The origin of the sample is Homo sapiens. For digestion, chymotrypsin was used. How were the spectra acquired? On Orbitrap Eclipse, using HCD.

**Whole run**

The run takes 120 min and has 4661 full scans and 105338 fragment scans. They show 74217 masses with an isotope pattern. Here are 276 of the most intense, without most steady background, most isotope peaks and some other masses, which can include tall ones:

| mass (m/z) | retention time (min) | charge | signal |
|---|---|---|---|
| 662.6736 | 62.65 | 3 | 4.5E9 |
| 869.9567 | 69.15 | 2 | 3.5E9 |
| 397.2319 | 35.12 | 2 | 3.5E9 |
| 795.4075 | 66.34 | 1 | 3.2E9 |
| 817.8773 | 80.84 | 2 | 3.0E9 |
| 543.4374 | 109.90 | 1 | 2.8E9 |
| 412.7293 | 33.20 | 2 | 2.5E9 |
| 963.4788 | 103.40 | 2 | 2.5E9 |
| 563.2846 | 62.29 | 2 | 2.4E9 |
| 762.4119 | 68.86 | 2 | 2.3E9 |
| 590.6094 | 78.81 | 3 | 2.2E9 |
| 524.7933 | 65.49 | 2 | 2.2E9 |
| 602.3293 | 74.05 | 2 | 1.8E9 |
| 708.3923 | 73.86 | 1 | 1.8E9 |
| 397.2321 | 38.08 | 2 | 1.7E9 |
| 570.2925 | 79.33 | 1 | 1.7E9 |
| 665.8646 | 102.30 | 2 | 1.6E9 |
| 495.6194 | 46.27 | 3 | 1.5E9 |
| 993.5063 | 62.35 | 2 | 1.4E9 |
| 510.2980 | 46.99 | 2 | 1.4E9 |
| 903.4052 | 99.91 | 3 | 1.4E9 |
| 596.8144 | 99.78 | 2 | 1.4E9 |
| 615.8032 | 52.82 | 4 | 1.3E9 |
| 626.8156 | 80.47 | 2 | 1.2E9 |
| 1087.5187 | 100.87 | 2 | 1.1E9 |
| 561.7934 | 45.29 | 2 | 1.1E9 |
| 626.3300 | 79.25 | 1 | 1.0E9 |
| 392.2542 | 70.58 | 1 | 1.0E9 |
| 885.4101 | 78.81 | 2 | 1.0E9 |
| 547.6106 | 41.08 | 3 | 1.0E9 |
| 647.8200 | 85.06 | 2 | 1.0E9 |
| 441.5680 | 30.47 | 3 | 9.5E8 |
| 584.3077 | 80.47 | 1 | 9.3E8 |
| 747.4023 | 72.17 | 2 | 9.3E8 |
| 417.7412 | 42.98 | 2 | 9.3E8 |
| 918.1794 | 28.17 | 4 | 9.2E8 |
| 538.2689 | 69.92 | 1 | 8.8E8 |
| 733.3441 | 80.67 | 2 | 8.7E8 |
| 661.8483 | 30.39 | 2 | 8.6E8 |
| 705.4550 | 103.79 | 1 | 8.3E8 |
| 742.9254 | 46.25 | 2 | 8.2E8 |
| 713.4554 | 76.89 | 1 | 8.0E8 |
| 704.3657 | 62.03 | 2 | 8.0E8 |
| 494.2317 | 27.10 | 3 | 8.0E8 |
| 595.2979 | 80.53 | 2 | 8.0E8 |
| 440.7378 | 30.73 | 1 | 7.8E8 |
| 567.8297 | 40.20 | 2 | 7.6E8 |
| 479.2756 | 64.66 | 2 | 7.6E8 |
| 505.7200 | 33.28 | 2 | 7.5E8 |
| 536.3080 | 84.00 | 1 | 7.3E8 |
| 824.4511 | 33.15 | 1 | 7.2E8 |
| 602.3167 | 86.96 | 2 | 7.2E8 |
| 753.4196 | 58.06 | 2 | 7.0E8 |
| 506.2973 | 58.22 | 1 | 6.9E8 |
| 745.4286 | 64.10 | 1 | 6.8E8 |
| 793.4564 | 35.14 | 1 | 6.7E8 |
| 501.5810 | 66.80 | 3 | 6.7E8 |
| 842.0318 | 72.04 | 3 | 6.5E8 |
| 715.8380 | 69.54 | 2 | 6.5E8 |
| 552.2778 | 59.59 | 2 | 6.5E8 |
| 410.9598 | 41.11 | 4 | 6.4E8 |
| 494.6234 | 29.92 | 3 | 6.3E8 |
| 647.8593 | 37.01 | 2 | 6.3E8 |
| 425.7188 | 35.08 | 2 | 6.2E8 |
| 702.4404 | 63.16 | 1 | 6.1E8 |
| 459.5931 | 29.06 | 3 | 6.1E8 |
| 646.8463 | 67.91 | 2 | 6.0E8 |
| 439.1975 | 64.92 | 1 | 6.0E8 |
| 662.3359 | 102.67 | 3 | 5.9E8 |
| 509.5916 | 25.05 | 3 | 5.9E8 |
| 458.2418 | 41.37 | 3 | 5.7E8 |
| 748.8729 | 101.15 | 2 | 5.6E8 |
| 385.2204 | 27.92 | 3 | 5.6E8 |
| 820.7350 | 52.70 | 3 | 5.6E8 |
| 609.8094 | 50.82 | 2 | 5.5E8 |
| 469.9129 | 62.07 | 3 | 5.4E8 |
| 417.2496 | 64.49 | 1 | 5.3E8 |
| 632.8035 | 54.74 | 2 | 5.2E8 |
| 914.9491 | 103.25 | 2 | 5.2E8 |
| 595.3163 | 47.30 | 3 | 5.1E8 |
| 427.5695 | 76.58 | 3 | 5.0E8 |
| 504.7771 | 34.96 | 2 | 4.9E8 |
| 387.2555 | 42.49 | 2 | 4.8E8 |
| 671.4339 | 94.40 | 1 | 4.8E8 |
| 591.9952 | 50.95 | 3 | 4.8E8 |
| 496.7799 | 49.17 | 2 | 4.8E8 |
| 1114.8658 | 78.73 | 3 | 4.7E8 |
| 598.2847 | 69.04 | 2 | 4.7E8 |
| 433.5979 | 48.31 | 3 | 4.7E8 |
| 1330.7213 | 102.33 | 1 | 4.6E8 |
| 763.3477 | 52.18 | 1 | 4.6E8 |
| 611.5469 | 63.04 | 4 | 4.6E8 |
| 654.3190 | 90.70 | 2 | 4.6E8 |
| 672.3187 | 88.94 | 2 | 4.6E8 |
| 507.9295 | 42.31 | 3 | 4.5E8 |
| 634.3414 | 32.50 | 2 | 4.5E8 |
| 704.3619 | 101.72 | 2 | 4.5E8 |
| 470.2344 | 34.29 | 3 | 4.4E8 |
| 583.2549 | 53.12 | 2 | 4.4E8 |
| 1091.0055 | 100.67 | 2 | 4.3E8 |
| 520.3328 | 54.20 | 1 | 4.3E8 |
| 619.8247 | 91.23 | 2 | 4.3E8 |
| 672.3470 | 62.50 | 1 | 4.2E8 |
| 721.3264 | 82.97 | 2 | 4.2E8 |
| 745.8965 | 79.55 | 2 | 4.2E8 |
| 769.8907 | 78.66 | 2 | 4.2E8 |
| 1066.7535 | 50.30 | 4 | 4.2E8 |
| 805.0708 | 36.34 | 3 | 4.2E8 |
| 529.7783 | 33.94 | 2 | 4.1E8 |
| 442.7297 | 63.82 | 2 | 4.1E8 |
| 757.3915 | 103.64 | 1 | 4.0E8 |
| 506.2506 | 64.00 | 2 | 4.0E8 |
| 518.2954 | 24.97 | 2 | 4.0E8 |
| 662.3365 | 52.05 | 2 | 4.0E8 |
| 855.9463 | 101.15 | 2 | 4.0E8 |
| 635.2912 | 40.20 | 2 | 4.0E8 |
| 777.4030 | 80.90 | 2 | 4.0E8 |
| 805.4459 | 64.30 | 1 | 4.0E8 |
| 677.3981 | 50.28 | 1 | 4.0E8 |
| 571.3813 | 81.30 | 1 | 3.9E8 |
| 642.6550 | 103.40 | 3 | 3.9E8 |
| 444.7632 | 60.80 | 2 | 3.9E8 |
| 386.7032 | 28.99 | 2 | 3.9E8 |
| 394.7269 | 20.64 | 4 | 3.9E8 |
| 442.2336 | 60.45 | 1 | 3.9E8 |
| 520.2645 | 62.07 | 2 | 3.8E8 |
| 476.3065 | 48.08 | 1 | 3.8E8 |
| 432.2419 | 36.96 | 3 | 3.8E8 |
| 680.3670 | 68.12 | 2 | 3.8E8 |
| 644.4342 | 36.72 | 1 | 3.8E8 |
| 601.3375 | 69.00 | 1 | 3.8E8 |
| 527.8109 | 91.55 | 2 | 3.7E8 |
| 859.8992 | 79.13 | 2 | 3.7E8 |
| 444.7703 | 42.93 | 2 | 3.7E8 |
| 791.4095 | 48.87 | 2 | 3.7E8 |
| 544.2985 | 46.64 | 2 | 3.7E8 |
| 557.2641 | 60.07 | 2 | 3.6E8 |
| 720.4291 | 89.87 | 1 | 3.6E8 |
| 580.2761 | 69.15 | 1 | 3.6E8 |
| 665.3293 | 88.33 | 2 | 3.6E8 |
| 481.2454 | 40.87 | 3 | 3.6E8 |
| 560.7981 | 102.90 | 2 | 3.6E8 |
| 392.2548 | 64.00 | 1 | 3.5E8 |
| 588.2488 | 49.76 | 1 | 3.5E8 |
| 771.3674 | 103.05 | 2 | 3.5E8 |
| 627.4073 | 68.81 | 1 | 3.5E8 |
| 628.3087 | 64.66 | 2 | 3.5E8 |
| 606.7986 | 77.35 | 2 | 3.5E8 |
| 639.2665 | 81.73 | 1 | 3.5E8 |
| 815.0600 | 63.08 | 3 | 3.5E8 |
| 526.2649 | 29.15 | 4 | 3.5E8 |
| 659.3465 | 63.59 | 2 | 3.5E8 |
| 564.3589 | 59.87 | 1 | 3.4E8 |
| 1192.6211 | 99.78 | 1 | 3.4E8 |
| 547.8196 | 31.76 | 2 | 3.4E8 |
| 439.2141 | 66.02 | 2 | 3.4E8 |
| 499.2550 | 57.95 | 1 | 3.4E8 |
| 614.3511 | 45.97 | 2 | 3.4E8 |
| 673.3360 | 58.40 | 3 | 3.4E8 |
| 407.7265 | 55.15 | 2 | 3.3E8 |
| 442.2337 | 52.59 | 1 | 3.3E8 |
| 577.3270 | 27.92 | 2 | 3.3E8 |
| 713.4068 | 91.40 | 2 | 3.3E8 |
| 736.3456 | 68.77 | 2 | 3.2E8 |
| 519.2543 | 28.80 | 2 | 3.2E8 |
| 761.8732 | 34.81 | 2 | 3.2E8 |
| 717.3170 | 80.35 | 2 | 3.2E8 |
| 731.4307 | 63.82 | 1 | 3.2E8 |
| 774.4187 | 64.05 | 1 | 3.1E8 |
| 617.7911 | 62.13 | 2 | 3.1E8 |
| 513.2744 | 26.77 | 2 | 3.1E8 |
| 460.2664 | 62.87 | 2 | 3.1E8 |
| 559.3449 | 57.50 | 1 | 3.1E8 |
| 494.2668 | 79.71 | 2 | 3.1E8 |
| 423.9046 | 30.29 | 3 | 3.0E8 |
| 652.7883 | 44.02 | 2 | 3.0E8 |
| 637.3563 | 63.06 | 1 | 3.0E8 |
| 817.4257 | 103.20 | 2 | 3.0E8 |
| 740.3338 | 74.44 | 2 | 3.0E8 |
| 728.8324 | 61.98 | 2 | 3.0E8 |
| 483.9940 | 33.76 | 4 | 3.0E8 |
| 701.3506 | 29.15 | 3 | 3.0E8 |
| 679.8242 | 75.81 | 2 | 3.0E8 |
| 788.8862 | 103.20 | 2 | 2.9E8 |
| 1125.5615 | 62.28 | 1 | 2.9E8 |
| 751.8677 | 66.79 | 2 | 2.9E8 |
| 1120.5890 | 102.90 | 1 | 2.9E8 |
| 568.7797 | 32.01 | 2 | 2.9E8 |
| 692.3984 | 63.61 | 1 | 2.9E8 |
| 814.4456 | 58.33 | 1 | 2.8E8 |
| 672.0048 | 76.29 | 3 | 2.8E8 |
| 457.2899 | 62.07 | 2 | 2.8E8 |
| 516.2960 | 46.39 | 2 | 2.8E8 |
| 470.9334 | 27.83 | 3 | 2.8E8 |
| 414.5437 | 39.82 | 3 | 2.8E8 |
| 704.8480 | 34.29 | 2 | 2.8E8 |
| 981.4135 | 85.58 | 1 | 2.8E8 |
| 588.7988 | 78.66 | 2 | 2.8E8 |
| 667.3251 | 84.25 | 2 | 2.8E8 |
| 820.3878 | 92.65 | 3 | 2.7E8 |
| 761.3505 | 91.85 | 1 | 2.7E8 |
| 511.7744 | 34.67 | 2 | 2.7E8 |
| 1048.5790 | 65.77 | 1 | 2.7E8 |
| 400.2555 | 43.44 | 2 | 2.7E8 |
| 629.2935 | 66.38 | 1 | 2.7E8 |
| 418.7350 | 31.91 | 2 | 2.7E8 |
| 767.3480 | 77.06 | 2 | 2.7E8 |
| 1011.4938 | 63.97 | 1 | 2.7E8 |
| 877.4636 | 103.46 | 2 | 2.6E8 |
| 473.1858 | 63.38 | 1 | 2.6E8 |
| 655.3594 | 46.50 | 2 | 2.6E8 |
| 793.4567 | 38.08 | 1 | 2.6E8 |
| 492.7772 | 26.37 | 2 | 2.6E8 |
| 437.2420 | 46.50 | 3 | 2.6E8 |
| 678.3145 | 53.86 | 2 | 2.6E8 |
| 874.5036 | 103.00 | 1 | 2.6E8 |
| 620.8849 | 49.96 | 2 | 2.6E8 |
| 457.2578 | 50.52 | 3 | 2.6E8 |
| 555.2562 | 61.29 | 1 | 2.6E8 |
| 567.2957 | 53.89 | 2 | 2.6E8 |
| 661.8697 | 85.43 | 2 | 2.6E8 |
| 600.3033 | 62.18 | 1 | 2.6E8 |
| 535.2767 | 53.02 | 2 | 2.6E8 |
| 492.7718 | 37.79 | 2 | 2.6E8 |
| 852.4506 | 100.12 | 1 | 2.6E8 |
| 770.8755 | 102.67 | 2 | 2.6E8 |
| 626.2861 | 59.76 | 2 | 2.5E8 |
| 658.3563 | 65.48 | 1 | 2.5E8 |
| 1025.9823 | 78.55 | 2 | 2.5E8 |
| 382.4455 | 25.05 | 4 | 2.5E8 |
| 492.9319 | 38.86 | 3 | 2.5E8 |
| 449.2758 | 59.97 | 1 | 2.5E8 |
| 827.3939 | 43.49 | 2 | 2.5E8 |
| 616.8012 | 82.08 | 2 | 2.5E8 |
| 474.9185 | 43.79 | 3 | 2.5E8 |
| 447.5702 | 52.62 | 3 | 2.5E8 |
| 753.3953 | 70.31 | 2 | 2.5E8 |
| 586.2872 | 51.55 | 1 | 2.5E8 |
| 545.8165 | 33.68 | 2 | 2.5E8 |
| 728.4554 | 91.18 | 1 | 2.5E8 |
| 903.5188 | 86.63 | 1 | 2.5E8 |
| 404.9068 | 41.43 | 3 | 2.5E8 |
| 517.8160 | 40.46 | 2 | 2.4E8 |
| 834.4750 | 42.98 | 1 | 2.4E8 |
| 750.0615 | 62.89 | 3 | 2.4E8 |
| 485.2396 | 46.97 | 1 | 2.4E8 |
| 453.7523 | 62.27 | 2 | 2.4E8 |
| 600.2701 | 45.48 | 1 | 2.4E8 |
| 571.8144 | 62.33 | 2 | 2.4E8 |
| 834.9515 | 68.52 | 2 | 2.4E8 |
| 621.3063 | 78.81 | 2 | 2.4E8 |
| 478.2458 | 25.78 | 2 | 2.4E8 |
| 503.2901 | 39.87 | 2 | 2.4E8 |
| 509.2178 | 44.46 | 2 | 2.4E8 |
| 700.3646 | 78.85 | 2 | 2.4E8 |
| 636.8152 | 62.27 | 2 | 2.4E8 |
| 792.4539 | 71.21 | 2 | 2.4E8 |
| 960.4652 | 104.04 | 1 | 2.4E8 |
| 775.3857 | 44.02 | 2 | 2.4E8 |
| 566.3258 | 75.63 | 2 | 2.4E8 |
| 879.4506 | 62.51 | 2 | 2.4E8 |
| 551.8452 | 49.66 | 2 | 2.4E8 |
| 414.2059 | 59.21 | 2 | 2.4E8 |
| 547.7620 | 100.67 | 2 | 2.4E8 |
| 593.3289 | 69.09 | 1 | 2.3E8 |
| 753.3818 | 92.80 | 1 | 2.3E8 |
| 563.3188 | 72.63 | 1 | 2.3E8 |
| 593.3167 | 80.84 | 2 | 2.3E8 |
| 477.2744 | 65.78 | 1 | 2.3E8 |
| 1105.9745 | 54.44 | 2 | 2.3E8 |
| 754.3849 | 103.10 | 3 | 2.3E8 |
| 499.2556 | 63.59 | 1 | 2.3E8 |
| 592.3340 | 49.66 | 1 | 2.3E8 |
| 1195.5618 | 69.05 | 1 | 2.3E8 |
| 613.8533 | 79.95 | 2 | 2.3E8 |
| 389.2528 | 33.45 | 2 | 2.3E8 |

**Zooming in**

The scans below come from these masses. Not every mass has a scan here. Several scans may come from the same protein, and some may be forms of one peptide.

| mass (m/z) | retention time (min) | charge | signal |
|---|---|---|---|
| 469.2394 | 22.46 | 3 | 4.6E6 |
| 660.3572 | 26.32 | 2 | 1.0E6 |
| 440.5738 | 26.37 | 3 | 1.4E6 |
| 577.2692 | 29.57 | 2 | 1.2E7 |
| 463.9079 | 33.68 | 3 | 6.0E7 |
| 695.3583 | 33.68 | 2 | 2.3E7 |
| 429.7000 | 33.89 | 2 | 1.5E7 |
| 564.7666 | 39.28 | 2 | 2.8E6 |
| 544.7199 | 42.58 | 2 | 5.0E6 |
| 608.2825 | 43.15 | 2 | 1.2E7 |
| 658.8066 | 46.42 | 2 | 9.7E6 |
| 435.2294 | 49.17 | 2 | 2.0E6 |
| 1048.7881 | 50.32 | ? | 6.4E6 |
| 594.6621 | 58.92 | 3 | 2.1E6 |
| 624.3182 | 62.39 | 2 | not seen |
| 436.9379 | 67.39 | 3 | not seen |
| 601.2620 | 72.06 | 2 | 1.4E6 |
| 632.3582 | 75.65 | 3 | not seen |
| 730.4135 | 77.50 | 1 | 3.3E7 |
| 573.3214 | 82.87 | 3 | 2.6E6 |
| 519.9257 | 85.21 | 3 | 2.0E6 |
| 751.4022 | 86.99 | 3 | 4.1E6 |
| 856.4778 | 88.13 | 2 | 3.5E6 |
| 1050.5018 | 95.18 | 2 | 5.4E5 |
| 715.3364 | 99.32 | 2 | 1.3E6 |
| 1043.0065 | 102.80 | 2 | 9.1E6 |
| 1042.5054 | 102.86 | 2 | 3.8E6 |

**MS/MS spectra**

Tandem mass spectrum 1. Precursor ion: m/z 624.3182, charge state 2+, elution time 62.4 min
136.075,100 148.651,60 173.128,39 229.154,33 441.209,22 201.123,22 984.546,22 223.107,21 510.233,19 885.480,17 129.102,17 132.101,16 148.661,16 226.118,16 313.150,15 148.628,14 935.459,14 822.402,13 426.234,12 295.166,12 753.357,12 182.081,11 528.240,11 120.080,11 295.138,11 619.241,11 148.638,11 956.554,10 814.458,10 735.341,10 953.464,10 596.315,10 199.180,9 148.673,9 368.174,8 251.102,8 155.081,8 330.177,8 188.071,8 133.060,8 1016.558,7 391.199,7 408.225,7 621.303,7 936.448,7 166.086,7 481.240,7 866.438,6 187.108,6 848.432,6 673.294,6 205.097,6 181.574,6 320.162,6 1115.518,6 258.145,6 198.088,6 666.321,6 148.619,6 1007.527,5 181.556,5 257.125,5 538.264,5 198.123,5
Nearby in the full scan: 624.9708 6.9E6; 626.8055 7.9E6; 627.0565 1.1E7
Peak assignments:
136.075 immonium Y
173.128 a2
441.209 internal PSQQ
201.123 b2
132.101 y1
226.118 internal GPA
313.150 internal PSQ
935.459 b10-H2O
822.402 y7
426.234 b5
295.166 y2
528.240 internal PSQQS
295.138 internal PSQ-H2O
953.464 b10
408.225 b5-H2O
936.448 b10-NH3
481.240 internal PAPSQ
866.438 b9
848.432 b9-H2O
258.145 b3
Match: SIGPAPSQQSYL
Assignment confidence: 95%

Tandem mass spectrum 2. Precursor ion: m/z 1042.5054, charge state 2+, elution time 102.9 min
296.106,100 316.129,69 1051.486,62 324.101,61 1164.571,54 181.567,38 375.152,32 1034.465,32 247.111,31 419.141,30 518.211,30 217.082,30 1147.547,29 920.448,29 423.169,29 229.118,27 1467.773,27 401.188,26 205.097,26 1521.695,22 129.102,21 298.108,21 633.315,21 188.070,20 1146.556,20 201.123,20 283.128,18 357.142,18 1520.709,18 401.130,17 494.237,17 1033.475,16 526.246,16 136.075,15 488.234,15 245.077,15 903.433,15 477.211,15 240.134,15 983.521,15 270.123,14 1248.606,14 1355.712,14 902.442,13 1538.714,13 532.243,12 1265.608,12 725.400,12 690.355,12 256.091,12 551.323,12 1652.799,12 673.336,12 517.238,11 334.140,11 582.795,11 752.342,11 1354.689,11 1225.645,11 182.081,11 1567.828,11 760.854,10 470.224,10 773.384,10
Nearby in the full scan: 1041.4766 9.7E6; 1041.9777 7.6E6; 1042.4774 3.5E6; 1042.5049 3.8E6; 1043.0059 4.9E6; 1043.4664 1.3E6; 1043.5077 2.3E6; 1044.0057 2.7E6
Peak assignments:
316.129 y2-H2O
1051.486 b9
1164.571 b10
375.152 internal TGTD
1034.465 b9-NH3
217.082 internal TD
1147.547 b10-NH3
920.448 b8
229.118 internal VE
205.097 y1
1521.695 b14-NH3
633.315 b11++
1146.556 b10-H2O
201.123 internal VT
1520.709 b14-H2O
494.237 b4
1033.475 b9-H2O
526.246 b9++
477.211 b4-NH3
902.442 b8-H2O
1538.714 b14
1265.608 b11
690.355 b6
673.336 b6-NH3
517.238 b9-H2O++
334.140 y2
582.795 b10++
760.854 b14-H2O++
Match: QVEHPVTEMITGTDLVEW
Assignment confidence: 99%

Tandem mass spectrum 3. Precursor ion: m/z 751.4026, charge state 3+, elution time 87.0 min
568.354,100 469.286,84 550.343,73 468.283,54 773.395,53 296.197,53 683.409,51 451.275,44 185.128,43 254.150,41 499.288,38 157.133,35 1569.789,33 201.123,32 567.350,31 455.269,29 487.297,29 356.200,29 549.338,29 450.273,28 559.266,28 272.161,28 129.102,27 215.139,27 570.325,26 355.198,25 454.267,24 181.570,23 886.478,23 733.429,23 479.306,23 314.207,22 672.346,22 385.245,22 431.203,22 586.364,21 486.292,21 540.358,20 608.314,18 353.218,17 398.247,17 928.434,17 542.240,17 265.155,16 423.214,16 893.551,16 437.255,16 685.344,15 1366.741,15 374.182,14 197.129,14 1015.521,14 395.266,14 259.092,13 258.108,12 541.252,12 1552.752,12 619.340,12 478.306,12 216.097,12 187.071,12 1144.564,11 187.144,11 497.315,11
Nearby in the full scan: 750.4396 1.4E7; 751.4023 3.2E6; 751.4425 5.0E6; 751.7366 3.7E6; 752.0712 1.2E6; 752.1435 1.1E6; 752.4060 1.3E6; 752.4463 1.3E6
Peak assignments:
468.283 internal EKIP
773.395 y7
683.409 b7
185.128 b2
157.133 a2
1569.789 y14
559.266 y5
570.325 b6
886.478 y8
672.346 y6
431.203 y4
542.240 y5-NH3
893.551 b9
374.182 y3
1015.521 y9
258.108 internal AGE
1552.752 y14-NH3
619.340 b12++
1144.564 y10
Match: IAAGEKIPLSQEEITLQGHAF
Assignment confidence: 99%

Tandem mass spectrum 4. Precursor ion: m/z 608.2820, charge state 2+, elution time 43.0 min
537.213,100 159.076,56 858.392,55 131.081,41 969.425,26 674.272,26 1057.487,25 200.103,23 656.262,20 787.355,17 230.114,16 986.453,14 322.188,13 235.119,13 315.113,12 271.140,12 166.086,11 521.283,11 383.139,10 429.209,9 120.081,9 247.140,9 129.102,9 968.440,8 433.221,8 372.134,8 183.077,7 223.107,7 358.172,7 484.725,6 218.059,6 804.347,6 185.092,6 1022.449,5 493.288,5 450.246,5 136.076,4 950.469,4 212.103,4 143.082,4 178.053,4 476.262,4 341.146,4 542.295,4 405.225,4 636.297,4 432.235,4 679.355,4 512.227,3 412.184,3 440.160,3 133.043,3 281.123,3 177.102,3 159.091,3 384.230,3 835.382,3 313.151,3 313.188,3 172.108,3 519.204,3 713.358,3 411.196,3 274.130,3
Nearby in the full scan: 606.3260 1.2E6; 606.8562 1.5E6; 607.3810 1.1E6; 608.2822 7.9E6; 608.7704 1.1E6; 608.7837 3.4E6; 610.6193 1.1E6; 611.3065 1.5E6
Peak assignments:
537.213 y5
159.076 b2
858.392 y8
131.081 a2
969.425 y9-NH3
674.272 y6
1057.487 y10
200.103 internal AQ
787.355 y7
230.114 b3
986.453 y9
322.188 internal AIH
235.119 internal HP
315.113 internal PGC[+57.0215]
271.140 internal AAQ
166.086 y1
383.139 y3
429.209 b5
120.081 immonium F
372.134 internal PGC[+57.0215]G
223.107 y2
358.172 b4
218.059 internal GC[+57.0215]
450.246 internal QAIH
212.103 b3-H2O
143.082 internal AA
341.146 b4-NH3
542.295 b6
405.225 internal IHPG
679.355 b7
412.184 b5-NH3
440.160 y4
133.043 immonium C(cam)
313.188 internal QAI
172.108 internal AQ-CO
411.196 b5-H2O
Match: SAAQAIHPGC[+57.0215]GF
Assignment confidence: 99%

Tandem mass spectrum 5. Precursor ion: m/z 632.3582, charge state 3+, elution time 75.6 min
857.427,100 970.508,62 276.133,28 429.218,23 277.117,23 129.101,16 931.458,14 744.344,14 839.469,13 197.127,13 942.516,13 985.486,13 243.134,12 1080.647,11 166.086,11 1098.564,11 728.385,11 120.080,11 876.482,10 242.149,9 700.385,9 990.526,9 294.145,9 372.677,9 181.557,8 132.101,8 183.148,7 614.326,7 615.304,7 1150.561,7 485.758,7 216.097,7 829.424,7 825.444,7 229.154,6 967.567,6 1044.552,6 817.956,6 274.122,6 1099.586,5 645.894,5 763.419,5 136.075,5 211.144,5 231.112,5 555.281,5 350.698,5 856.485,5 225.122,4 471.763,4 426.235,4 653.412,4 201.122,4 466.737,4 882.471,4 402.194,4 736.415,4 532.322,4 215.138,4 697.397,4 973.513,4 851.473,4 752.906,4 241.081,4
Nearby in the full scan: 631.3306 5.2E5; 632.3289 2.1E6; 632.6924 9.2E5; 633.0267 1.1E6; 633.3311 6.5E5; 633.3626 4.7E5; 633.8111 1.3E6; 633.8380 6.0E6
Peak assignments:
839.469 b8
243.134 y2-H2O
1080.647 b10
242.149 b2
132.101 y1
967.567 b9
817.956 b15++
645.894 b12++
225.122 b2-NH3
653.412 b6
882.471 b16++
532.322 b10-NH3++
Match: QLRIAAGEKIPLSQEEI
Assignment confidence: 90%

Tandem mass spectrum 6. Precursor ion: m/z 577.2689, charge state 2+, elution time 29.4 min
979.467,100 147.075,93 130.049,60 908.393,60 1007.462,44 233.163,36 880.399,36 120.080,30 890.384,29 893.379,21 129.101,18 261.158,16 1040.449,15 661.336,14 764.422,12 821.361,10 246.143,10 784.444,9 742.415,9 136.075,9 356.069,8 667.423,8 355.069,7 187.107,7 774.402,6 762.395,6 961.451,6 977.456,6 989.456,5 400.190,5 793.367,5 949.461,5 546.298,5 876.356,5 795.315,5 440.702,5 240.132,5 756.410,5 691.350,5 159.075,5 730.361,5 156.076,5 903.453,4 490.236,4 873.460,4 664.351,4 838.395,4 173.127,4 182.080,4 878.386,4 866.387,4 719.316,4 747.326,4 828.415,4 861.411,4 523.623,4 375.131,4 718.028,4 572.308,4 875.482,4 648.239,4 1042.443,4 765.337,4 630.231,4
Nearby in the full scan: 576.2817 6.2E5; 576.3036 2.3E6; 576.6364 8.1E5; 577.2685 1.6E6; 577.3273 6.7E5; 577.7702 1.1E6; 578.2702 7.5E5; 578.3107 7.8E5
Peak assignments:
979.467 a8
147.075 y1
130.049 y1-NH3
908.393 b7
1007.462 b8
233.163 a2
880.399 a7
120.080 immonium F
890.384 b7-H2O
893.379 y7
261.158 b2
1040.449 y8
661.336 b5
821.361 b6
246.143 y2
187.107 internal SV
989.456 b8-H2O
793.367 a6
546.298 b4
876.356 y7-NH3
Match: LFERDC[+57.0215]SVQ
Assignment confidence: 99%

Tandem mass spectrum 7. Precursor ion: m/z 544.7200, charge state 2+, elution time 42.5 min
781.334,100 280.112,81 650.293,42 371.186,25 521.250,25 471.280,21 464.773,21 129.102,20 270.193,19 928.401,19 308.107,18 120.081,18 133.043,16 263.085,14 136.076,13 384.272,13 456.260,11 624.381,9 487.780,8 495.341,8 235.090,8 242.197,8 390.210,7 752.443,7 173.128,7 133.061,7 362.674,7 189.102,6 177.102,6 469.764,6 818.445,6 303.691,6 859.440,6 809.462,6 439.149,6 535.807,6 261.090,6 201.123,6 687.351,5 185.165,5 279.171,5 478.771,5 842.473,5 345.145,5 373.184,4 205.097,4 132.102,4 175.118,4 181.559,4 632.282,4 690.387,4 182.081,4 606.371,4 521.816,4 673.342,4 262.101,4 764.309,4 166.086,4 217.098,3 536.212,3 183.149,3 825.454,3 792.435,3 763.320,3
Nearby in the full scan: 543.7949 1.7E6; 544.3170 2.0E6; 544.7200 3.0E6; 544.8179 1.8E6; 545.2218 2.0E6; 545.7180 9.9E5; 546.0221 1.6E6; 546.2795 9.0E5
Peak assignments:
781.334 y6
280.112 a2
650.293 y5
521.250 y4
928.401 y7
308.107 b2
120.081 immonium F
133.043 a1
390.210 y3
439.149 b3
261.090 internal ME
373.184 y3-NH3
175.118 y1
632.282 y5-H2O
764.309 y6-NH3
536.212 precursor-NH3++
763.320 y6-H2O
Match: C[+57.0215]FMEMNTR
Assignment confidence: 99%

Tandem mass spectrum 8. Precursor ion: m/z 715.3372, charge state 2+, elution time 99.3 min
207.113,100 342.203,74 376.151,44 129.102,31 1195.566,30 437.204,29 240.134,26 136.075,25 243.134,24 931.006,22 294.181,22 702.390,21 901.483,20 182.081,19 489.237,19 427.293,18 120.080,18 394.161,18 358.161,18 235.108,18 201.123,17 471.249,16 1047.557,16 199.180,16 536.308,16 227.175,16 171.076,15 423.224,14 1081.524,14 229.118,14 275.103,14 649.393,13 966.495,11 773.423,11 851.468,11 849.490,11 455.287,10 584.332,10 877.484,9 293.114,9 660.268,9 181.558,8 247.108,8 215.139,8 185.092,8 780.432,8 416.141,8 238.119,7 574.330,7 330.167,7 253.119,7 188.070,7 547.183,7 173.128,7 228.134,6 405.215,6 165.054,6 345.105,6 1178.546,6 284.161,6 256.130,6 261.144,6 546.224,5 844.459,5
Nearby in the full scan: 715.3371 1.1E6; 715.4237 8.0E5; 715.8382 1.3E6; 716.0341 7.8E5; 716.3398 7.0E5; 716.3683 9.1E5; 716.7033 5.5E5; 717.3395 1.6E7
Peak assignments:
207.113 a2
1195.566 y10
294.181 y2
120.080 immonium F
235.108 b2
536.308 y4
423.224 y3
1081.524 y9
649.393 y5
966.495 y8
851.468 y7
780.432 y6
416.141 internal NDDA
405.215 y3-H2O
345.105 internal NDD
1178.546 y10-NH3
Match: SFNDDAMLIEKF
Assignment confidence: 99%

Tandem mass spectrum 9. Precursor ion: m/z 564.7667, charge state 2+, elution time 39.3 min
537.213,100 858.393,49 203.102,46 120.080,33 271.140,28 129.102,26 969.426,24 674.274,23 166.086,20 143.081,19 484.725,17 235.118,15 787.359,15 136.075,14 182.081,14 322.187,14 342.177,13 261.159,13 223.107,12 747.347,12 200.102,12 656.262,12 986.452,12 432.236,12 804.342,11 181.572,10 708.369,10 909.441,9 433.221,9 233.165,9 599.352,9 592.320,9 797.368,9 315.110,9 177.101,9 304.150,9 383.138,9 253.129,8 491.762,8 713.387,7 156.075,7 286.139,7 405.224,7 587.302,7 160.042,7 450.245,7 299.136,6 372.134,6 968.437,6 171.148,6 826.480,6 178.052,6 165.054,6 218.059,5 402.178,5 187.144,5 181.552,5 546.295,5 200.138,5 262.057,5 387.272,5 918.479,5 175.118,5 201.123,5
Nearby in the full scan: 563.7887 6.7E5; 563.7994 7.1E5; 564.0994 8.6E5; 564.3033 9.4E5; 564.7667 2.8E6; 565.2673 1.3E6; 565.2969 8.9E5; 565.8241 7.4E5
Compared with scan 4, this peptide measures about 87.03 Da lighter. Shared peaks include scan 4's y1, y2, y3, y5, y6, y7, y8 and y9. Shifted by that mass: scan 4's b3 to 143.081 (b2 here), b4 to 271.140 (b3 here), b5 to 342.177 (b4 here), b7 to 592.320 (b6 here).
Peak assignments:
537.213 y5
858.393 y8
120.080 immonium F
271.140 b3
969.426 y9-NH3
674.274 y6
166.086 y1
143.081 b2
235.118 internal HP
787.359 y7
322.187 internal AIH
342.177 b4
223.107 y2
200.102 internal AQ
986.452 y9
592.320 b6
315.110 internal PGC[+57.0215]
383.138 y3
253.129 b3-H2O
405.224 internal IHPG
450.245 internal QAIH
372.134 internal PGC[+57.0215]G
218.059 internal GC[+57.0215]
Match: AAQAIHPGC[+57.0215]GF
Assignment confidence: 99%

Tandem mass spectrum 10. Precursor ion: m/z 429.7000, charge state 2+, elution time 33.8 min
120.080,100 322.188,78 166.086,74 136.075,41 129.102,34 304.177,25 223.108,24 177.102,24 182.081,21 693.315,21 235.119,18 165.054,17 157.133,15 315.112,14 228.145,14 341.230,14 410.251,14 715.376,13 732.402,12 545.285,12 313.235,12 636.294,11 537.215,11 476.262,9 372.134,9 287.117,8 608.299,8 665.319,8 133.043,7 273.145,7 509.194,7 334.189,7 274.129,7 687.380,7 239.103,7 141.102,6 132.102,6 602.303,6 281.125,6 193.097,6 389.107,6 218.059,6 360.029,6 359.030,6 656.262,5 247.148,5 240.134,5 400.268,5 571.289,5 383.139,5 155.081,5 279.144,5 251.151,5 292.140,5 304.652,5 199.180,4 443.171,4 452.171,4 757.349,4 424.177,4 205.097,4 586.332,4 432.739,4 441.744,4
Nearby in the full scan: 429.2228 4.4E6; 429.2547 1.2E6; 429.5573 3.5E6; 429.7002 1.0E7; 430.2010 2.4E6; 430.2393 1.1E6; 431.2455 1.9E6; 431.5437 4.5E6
Against scan 9, this peptide measures about 270.13 Da lighter. The peaks in common include that scan's y1, y2, y3 and y5. Shifted by that mass: that scan's b6 to 322.188 (b3 here).
Peak assignments:
120.080 immonium F
322.188 b3
166.086 y1
304.177 b3-H2O
223.108 y2
693.315 b7
235.119 internal HP
157.133 a2
315.112 internal PGC[+57.0215]
636.294 b6
537.215 y5
476.262 b5
372.134 internal PGC[+57.0215]G
608.299 a6
665.319 a7
133.043 immonium C(cam)
218.059 internal GC[+57.0215]
383.139 y3
155.081 internal PG
251.151 internal IH
292.140 internal HPG
452.171 internal HPGC[+57.0215]
205.097 y2-H2O
Match: AIHPGC[+57.0215]GF
Assignment confidence: 95%

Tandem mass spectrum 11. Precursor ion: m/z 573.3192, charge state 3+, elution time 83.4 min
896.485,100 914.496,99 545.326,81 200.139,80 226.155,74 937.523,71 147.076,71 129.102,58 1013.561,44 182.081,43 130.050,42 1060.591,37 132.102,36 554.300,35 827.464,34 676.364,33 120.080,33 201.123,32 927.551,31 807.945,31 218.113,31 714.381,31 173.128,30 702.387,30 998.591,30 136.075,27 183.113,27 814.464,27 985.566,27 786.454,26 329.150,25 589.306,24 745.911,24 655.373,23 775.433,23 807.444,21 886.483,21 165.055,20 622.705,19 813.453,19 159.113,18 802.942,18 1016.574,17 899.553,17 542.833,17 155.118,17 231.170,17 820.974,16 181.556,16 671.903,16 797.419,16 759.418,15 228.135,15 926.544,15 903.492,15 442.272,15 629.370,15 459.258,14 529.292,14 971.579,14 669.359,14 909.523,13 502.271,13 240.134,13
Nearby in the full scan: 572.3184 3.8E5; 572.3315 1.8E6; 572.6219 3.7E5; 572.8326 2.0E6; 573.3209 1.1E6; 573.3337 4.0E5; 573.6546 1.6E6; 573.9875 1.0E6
Peak assignments:
147.076 y1
130.050 y1-NH3
676.364 y7
201.123 b2
218.113 y2
173.128 a2
702.387 b6
183.113 b2-H2O
786.454 b15++
589.306 b5
775.433 y8
802.942 y15++
1016.574 y10
671.903 b12++
759.418 y14++
903.492 y9
629.370 y12++
502.271 internal MEKI
Match: LSMEKIIQVAKTSAAQ
Assignment confidence: 90%

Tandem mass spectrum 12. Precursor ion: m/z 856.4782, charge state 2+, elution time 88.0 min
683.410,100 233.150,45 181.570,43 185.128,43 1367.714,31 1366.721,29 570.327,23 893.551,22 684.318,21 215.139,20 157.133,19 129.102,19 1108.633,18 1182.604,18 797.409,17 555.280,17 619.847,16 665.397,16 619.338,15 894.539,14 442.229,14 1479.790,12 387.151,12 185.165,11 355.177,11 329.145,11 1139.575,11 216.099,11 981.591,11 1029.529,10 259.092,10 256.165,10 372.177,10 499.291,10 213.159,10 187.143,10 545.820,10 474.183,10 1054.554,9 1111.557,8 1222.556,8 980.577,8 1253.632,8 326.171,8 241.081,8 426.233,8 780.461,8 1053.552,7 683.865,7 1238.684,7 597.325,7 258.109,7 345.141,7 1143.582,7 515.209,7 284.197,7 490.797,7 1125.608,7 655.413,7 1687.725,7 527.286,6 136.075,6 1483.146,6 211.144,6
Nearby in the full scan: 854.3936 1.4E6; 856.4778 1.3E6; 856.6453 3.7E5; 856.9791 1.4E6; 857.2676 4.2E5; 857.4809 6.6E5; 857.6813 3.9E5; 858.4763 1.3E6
Against scan 3, this peptide measures about 540.24 Da lighter. The peaks in common include that scan's b2, b6, b7, b9 and b12++. Moved by the same mass: scan 3's y7 to 233.150 (y2 here).
Peak assignments:
683.410 b7
233.150 y2
185.128 b2
1367.714 b13 M+1
1366.721 b13
570.327 b6
893.551 b9
684.318 internal PLSQEE
215.139 y2-H2O
157.133 a2
1108.633 b11
555.280 internal PLSQE
665.397 b7-H2O
619.338 b12++
442.229 b5
1479.790 b14
387.151 internal QEE
329.145 internal AAGE
216.099 internal SQ
259.092 internal EE
256.165 b3
372.177 internal EEI
545.820 b11-H2O++
474.183 internal SQEE
980.577 b10
241.081 internal EE-H2O
426.233 internal PLSQ
780.461 b8
683.865 b13++
258.109 internal QE
345.141 internal SQE
490.797 b10++
1125.608 y10-NH3
655.413 a7
211.144 internal IP
Match: IAAGEKIPLSQEEITL
Assignment confidence: 99%

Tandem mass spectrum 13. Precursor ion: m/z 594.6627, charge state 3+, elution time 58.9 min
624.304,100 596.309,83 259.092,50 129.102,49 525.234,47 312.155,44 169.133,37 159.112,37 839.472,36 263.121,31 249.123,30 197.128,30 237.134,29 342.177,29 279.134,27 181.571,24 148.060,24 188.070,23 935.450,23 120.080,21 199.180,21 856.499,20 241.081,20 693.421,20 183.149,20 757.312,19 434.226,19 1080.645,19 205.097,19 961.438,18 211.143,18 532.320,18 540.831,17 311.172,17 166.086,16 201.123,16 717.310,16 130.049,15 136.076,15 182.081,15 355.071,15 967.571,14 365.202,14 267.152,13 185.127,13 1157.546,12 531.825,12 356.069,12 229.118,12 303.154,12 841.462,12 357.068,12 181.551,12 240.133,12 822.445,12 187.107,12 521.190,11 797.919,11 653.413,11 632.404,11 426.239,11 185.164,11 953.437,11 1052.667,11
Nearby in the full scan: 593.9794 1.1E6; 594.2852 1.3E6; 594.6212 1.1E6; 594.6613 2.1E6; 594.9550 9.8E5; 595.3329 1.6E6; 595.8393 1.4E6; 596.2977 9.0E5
Compared with scan 5, the neutral mass is about 113.09 Da lighter. The peaks in common include that scan's b6, b8, b9 and b10.
Peak assignments:
259.092 y2-H2O
839.472 b8
148.060 y1
1080.645 b10
532.320 b10-NH3++
540.831 b10++
130.049 y1-H2O
967.571 b9
531.825 b10-H2O++
822.445 b8-NH3
653.413 b6
Match: QLRIAAGEKIPLSQEE
Assignment confidence: 90%

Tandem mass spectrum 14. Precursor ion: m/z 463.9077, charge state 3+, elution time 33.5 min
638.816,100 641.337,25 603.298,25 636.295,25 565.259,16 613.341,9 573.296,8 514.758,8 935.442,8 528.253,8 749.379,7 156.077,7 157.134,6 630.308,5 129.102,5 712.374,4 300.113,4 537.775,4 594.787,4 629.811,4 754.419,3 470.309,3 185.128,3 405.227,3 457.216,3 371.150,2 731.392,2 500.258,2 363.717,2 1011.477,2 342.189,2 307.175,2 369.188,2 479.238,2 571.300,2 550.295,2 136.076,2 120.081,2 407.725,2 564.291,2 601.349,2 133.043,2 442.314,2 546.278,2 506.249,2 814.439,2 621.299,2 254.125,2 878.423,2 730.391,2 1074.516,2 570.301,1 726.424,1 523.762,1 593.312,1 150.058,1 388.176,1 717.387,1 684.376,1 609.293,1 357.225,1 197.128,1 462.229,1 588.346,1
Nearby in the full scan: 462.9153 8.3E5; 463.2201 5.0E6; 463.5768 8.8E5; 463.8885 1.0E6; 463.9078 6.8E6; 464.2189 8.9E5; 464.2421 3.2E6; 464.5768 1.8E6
Peak assignments:
638.816 y11++
641.337 b6
603.298 y10++
636.295 y5
565.259 y4
613.341 a6
935.442 y8
749.379 y6
157.134 a2
630.308 y11-NH3++
594.787 y10-NH3++
629.811 y11-H2O++
754.419 b7
185.128 b2
405.227 y3
457.216 internal NRGE
342.189 internal ANR
571.300 b10++
133.043 immonium C(cam)
546.278 y9++
878.423 y7
1074.516 y9-NH3
726.424 a7
150.058 y1
388.176 internal AC[+57.0215]R
Match: IANRGEIAC[+57.0215]RVM
Assignment confidence: 99%

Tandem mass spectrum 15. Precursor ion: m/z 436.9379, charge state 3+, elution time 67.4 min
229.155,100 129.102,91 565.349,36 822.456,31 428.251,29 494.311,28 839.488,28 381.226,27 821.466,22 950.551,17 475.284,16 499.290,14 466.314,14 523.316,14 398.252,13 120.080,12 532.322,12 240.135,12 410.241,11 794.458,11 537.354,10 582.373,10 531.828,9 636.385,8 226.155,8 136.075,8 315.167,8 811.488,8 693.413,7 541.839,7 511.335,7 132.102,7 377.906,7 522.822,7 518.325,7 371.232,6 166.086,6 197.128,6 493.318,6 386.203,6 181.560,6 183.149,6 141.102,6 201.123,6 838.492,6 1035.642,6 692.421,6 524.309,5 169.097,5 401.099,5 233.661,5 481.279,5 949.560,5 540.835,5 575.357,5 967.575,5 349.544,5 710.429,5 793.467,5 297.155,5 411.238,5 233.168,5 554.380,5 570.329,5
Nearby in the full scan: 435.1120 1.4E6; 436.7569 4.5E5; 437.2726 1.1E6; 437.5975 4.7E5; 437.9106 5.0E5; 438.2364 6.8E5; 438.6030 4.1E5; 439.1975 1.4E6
Against scan 13, the neutral mass is about 473.17 Da lighter. The peaks in common include scan 13's b8, b9 and b10++.
Peak assignments:
229.155 y2
565.349 b5-NH3
822.456 b8-NH3
428.251 internal GEKI
494.311 b4-NH3
839.488 b8
381.226 b3-NH3
821.466 b8-H2O
950.551 b9-NH3
475.284 b9-H2O++
398.252 b3
532.322 b10-NH3++
582.373 b5
531.828 b10-H2O++
636.385 b6-NH3
315.167 internal GEK
693.413 b7-NH3
511.335 b4
132.102 y1
371.232 internal EKI
493.318 b4-H2O
386.203 internal AGEK
692.421 b7-H2O
949.560 b9-H2O
540.835 b10++
967.575 b9
710.429 b7
297.155 internal GEK-H2O
411.238 b8-H2O++
554.380 a5
Match: QLRIAAGEKIPL
Assignment confidence: 99%

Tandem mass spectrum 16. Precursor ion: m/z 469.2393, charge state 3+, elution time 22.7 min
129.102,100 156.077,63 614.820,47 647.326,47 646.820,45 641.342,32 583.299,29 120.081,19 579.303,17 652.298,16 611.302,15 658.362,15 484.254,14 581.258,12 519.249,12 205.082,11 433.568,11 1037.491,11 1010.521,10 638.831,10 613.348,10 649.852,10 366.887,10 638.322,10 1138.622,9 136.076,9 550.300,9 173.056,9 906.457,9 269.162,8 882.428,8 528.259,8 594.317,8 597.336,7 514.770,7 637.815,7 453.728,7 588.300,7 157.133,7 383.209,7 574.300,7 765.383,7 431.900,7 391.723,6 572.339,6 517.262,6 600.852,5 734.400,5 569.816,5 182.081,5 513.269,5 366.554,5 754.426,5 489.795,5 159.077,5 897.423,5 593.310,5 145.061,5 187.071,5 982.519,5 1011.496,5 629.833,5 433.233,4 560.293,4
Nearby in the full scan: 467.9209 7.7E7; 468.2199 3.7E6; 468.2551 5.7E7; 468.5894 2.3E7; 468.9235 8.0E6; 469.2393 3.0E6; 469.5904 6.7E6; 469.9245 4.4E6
Relative to scan 14, the neutral mass is about 15.99 Da heavier. Shared peaks include scan 14's b6 and b7. Shifted by that mass, divided by the ion's charge: scan 14's y4 to 581.258, y5 to 652.298, y6 to 765.383, y10++ to 611.302, y11++ to 646.820.
Peak assignments:
614.820 y11-CH4SO++
647.326 y11++ M+1
646.820 y11++
641.342 b6
579.303 y10-CH4SO++
652.298 y5
611.302 y10++
581.258 y4
613.348 a6
638.322 y11-H2O++ M+1
637.815 y11-H2O++
588.300 y5-CH4SO
157.133 a2
765.383 y6
517.262 y4-CH4SO
754.426 b7
Match: IANRGEIAC[+57.0215]RVM[+15.9949]
Assignment confidence: 90%

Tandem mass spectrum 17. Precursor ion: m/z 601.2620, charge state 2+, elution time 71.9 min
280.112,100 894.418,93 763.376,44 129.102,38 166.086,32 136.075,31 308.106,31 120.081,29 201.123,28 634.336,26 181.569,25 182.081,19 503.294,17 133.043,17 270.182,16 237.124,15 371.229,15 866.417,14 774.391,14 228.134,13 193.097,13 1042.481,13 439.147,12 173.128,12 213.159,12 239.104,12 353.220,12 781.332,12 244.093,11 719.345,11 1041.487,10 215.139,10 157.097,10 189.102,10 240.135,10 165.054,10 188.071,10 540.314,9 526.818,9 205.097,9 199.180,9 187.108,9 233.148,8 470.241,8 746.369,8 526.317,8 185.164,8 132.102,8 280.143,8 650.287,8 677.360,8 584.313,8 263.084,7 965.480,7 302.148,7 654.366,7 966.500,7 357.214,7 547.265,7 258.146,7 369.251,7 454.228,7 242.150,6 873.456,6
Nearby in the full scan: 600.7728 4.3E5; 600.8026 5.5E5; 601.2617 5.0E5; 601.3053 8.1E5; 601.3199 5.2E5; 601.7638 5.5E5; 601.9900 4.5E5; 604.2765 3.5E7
Compared with scan 7, the neutral mass is about 113.08 Da heavier. Recurring here: that scan's b2 and b3. Moved by the same mass: that scan's y3 to 503.294 (y4 here), y4 to 634.336 (y5 here), y5 to 763.376 (y6 here), y6 to 894.418 (y7 here), y7 to 1041.487 (y8 here).
Peak assignments:
280.112 a2
894.418 y7
763.376 y6
308.106 b2
120.081 immonium F
634.336 y5
503.294 y4
133.043 a1
1042.481 y8 M+1
439.147 b3
1041.487 y8
132.102 y1
Match: C[+57.0215]FMEMNTRL
Assignment confidence: 98%

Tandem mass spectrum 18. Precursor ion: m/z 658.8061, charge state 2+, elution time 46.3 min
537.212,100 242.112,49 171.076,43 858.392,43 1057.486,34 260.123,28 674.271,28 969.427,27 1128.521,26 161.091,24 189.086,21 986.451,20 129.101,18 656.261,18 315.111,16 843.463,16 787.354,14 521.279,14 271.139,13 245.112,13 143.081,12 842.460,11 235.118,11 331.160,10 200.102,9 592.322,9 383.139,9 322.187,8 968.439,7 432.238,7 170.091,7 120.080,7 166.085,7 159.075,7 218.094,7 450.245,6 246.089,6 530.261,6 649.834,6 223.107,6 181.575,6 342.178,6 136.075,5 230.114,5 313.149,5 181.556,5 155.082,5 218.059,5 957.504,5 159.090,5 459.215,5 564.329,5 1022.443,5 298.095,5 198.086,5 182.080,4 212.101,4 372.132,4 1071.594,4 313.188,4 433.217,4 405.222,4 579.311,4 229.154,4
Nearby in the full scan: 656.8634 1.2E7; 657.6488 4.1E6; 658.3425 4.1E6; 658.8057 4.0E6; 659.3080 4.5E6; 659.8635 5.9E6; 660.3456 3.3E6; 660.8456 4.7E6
Against scan 4, the neutral mass is about 101.05 Da heavier. The peaks in common include that scan's y2, y3, y5, y6, y7, y8, y9 and y10. Moved by the same mass: scan 4's b2 to 260.123 (b3 here), b3 to 331.160 (b4 here), b4 to 459.215 (b5 here), b5 to 530.261 (b6 here).
Peak assignments:
537.212 y5
242.112 b3-H2O
171.076 b2-H2O
858.392 y8
1057.486 y10
260.123 b3
674.271 y6
969.427 y9-NH3
1128.521 y11
161.091 a2
189.086 b2
986.451 y9
315.111 internal PGC[+57.0215]
787.354 y7
271.139 internal AAQ
143.081 internal AA
235.118 internal HP
331.160 b4
200.102 internal AQ
383.139 y3
322.187 internal AIH
120.080 immonium F
166.085 y1
159.075 internal SA
450.245 internal QAIH
530.261 b6
223.107 y2
342.178 internal AAQA
230.114 internal SAA
313.149 b4-H2O
155.082 internal PG
218.059 internal GC[+57.0215]
459.215 b5
212.101 internal SAA-H2O
372.132 internal PGC[+57.0215]G
313.188 internal QAI
405.222 internal IHPG
Match: TSAAQAIHPGC[+57.0215]GF
Assignment confidence: 99%

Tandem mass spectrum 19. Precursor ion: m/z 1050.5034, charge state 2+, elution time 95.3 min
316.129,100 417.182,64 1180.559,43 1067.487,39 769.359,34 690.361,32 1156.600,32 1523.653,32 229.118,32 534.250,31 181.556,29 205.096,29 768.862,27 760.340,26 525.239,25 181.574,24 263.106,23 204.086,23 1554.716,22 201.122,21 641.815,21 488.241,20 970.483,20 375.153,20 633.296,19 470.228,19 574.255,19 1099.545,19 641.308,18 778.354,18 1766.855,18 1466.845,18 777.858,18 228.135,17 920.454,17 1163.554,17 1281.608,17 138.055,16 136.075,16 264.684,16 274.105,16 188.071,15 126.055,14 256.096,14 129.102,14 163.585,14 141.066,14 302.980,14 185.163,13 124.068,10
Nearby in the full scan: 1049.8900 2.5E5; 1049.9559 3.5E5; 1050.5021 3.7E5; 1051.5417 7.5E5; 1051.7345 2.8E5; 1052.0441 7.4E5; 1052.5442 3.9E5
Compared with scan 2, this peptide measures about 16.00 Da heavier. Recurring here: scan 2's b6, b8 and y1. Shifted by that mass, divided by the ion's charge: scan 2's b9 to 1067.487, b9++ to 534.250, b10 to 1180.559, b11 to 1281.608, b11++ to 641.308.
Peak assignments:
316.129 y2-H2O
1180.559 b10
1067.487 b9
769.359 b14-NH3++
690.361 b6
229.118 internal VE
534.250 b9++
205.096 y1
768.862 b14-H2O++
525.239 b9-H2O++
1554.716 b14
201.122 internal VT
641.815 b11++ M+1
375.153 internal TGTD
574.255 b5-NH3
641.308 b11++
778.354 b14++ M+1
1766.855 b16
777.858 b14++
228.135 b2
920.454 b8
1163.554 b10-NH3
1281.608 b11
274.105 internal GTD
Match: QVEHPVTEM[+15.9949]ITGTDLVEW
Assignment confidence: 98%

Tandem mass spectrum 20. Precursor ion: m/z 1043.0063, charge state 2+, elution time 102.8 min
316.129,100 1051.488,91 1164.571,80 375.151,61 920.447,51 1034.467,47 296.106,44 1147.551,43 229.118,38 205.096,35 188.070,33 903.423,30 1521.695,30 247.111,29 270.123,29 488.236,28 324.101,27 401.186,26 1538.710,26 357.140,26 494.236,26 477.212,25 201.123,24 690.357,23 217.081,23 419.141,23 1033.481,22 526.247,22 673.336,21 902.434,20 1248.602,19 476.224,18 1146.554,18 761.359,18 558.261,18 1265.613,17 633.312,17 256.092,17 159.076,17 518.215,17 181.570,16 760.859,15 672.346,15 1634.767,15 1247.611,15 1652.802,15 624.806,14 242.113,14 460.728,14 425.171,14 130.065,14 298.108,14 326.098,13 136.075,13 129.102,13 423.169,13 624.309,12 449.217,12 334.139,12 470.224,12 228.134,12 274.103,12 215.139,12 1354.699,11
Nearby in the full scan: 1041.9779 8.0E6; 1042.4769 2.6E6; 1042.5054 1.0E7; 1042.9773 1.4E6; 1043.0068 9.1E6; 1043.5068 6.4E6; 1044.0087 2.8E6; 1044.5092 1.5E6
Peak assignments:
316.129 y2-H2O
1051.488 b9
1164.571 b10
375.151 internal TGTD
920.447 b8
1034.467 b9-NH3
1147.551 b10-NH3
229.118 internal VE
205.096 y1
903.423 b8-NH3
1521.695 b14-NH3
1538.710 b14
494.236 b4
477.212 b4-NH3
201.123 internal VT
690.357 b6
217.081 internal TD
526.247 b9++
673.336 b6-NH3
902.434 b8-H2O
1248.602 b11-NH3
476.224 b4-H2O
1146.554 b10-H2O
761.359 b14-H2O++ M+1
558.261 internal PVTEM
1265.613 b11
633.312 b11++
256.092 internal GTD-H2O
159.076 internal TG
760.859 b14-H2O++
672.346 b6-H2O
1634.767 b15-NH3
1247.611 b11-H2O
624.806 b11-H2O++ M+1
624.309 b11-H2O++
334.139 y2
228.134 b2
274.103 internal GTD
215.139 internal IT
Match: QVEHPVTEMITGTDLVEW via the M+1 peak
Assignment confidence: 99%

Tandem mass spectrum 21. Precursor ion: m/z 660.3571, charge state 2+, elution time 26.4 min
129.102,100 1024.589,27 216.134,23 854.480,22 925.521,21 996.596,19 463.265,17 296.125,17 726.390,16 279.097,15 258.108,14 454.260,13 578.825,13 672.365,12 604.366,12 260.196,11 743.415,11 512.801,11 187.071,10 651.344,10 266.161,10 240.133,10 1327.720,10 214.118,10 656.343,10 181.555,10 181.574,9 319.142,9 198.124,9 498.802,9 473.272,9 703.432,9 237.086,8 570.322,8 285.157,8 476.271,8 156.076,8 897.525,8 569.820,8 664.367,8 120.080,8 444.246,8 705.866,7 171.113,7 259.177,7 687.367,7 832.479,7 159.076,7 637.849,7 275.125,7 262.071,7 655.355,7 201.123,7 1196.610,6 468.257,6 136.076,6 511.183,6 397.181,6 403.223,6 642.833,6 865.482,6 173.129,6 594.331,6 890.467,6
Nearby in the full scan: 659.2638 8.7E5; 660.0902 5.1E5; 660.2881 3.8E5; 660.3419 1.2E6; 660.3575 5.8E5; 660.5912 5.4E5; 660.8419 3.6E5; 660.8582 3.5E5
Peak assignments:
1024.589 b11
854.480 b9
925.521 b10
996.596 a11
463.265 b10++
296.125 y2
726.390 b8
279.097 y2-NH3
258.108 b3
454.260 b10-H2O++
512.801 b11++
187.071 b2
651.344 precursor-H2O++
570.322 b12++ M+1
285.157 internal AVN
897.525 a10
569.820 b12++
159.076 a2
655.355 b7
136.076 immonium Y
594.331 y5
Match: GEAAVRAAKAVNY
Assignment confidence: 99%

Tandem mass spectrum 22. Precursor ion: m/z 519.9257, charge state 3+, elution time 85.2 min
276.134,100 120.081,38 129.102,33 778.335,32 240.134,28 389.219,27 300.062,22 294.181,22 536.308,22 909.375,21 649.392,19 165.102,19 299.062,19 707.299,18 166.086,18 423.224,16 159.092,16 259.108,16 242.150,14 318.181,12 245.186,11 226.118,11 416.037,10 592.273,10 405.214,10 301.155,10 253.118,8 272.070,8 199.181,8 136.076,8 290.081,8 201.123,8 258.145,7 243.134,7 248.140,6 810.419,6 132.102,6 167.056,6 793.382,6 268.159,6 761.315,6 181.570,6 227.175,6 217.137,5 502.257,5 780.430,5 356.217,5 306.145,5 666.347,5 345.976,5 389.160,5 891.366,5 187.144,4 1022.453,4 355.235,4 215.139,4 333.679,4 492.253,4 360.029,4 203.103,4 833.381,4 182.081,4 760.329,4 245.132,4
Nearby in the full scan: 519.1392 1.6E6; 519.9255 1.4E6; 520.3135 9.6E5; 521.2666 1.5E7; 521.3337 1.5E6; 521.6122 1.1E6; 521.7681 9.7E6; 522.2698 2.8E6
Relative to scan 8, the neutral mass is about 128.10 Da heavier. Recurring here: that scan's y2, y3, y4, y5 and y6.
Peak assignments:
120.081 immonium F
778.335 b7
294.181 y2
536.308 y4
909.375 b8
649.392 y5
707.299 b6
166.086 y1
423.224 y3
592.273 b5
405.214 y3-H2O
761.315 b7-NH3
780.430 y6
356.217 internal LIE
891.366 b8-H2O
1022.453 b9
760.329 b7-H2O
Match: KSFNDDAMLIEKF
Assignment confidence: 99%

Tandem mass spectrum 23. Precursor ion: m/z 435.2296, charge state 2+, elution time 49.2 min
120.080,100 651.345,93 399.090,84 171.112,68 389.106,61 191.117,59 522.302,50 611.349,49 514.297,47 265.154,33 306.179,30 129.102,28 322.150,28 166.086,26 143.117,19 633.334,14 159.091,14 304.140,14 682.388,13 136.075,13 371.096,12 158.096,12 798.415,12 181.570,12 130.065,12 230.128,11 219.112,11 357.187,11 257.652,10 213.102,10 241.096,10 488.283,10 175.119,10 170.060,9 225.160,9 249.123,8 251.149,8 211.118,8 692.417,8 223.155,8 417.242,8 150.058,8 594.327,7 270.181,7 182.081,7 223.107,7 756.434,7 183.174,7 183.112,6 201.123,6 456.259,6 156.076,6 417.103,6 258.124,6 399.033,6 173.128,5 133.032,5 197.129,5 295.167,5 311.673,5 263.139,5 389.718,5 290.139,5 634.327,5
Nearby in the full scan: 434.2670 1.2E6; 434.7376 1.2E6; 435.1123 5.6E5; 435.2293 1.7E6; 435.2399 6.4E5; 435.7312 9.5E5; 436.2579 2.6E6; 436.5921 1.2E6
Peak assignments:
120.080 immonium F
651.345 y5
191.117 a2
522.302 y4
633.334 y5-H2O
136.075 immonium Y
798.415 y6
219.112 b2
357.187 internal EAR
182.081 y1
295.167 y2
Match: AFEARIY
Assignment confidence: 98%

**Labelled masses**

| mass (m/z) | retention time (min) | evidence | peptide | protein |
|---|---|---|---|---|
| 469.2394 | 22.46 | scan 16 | IANRGEIAC[+57.0215]RVM[+15.9949] | MCCC1 |
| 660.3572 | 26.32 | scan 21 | GEAAVRAAKAVNY | MCCC1 |
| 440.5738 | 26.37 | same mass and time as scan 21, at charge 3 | GEAAVRAAKAVNY | MCCC1 |
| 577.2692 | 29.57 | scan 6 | LFERDC[+57.0215]SVQ | MCCC1 |
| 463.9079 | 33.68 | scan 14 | IANRGEIAC[+57.0215]RVM | MCCC1 |
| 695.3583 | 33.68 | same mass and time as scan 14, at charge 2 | IANRGEIAC[+57.0215]RVM | MCCC1 |
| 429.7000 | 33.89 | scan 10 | AIHPGC[+57.0215]GF | MCCC1 |
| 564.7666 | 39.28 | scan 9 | AAQAIHPGC[+57.0215]GF | MCCC1 |
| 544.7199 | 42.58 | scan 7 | C[+57.0215]FMEMNTR | MCCC1 |
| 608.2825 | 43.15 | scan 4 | SAAQAIHPGC[+57.0215]GF | MCCC1 |
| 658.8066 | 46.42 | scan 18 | TSAAQAIHPGC[+57.0215]GF | MCCC1 |
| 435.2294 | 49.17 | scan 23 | AFEARIY | MCCC1 |
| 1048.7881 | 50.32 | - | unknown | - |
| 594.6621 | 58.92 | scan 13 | QLRIAAGEKIPLSQEE | MCCC1 |
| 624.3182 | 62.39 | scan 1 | SIGPAPSQQSYL | MCCC1 |
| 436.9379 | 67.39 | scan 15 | QLRIAAGEKIPL | MCCC1 |
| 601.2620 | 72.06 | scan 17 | C[+57.0215]FMEMNTRL | MCCC1 |
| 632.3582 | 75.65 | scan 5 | QLRIAAGEKIPLSQEEI | MCCC1 |
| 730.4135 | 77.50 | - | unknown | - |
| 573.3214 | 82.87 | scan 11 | LSMEKIIQVAKTSAAQ | MCCC1 |
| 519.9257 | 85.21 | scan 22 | KSFNDDAMLIEKF | MCCC1 |
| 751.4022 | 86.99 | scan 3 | IAAGEKIPLSQEEITLQGHAF | MCCC1 |
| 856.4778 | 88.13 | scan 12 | IAAGEKIPLSQEEITL | MCCC1 |
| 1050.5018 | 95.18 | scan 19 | QVEHPVTEM[+15.9949]ITGTDLVEW | MCCC1 |
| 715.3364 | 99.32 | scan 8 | SFNDDAMLIEKF | MCCC1 |
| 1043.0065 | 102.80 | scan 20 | QVEHPVTEMITGTDLVEW via the M+1 peak | MCCC1 |
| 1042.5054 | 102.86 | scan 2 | QVEHPVTEMITGTDLVEW | MCCC1 |

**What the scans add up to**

- Scans 1, 2, 3, 4, 5, 6, 7, 8, 9, 10, 11, 12, 13, 14, 15, 16, 17, 18, 19, 20, 21, 22 and 23: 20 peptides of Methylcrotonoyl-CoA carboxylase subunit alpha, mitochondrial (MCCC1, Q96RQ3). These scans cover residues 54-65, 97-131, 237-249, 271-279, 303-315 and 332-387 of its 725 residues.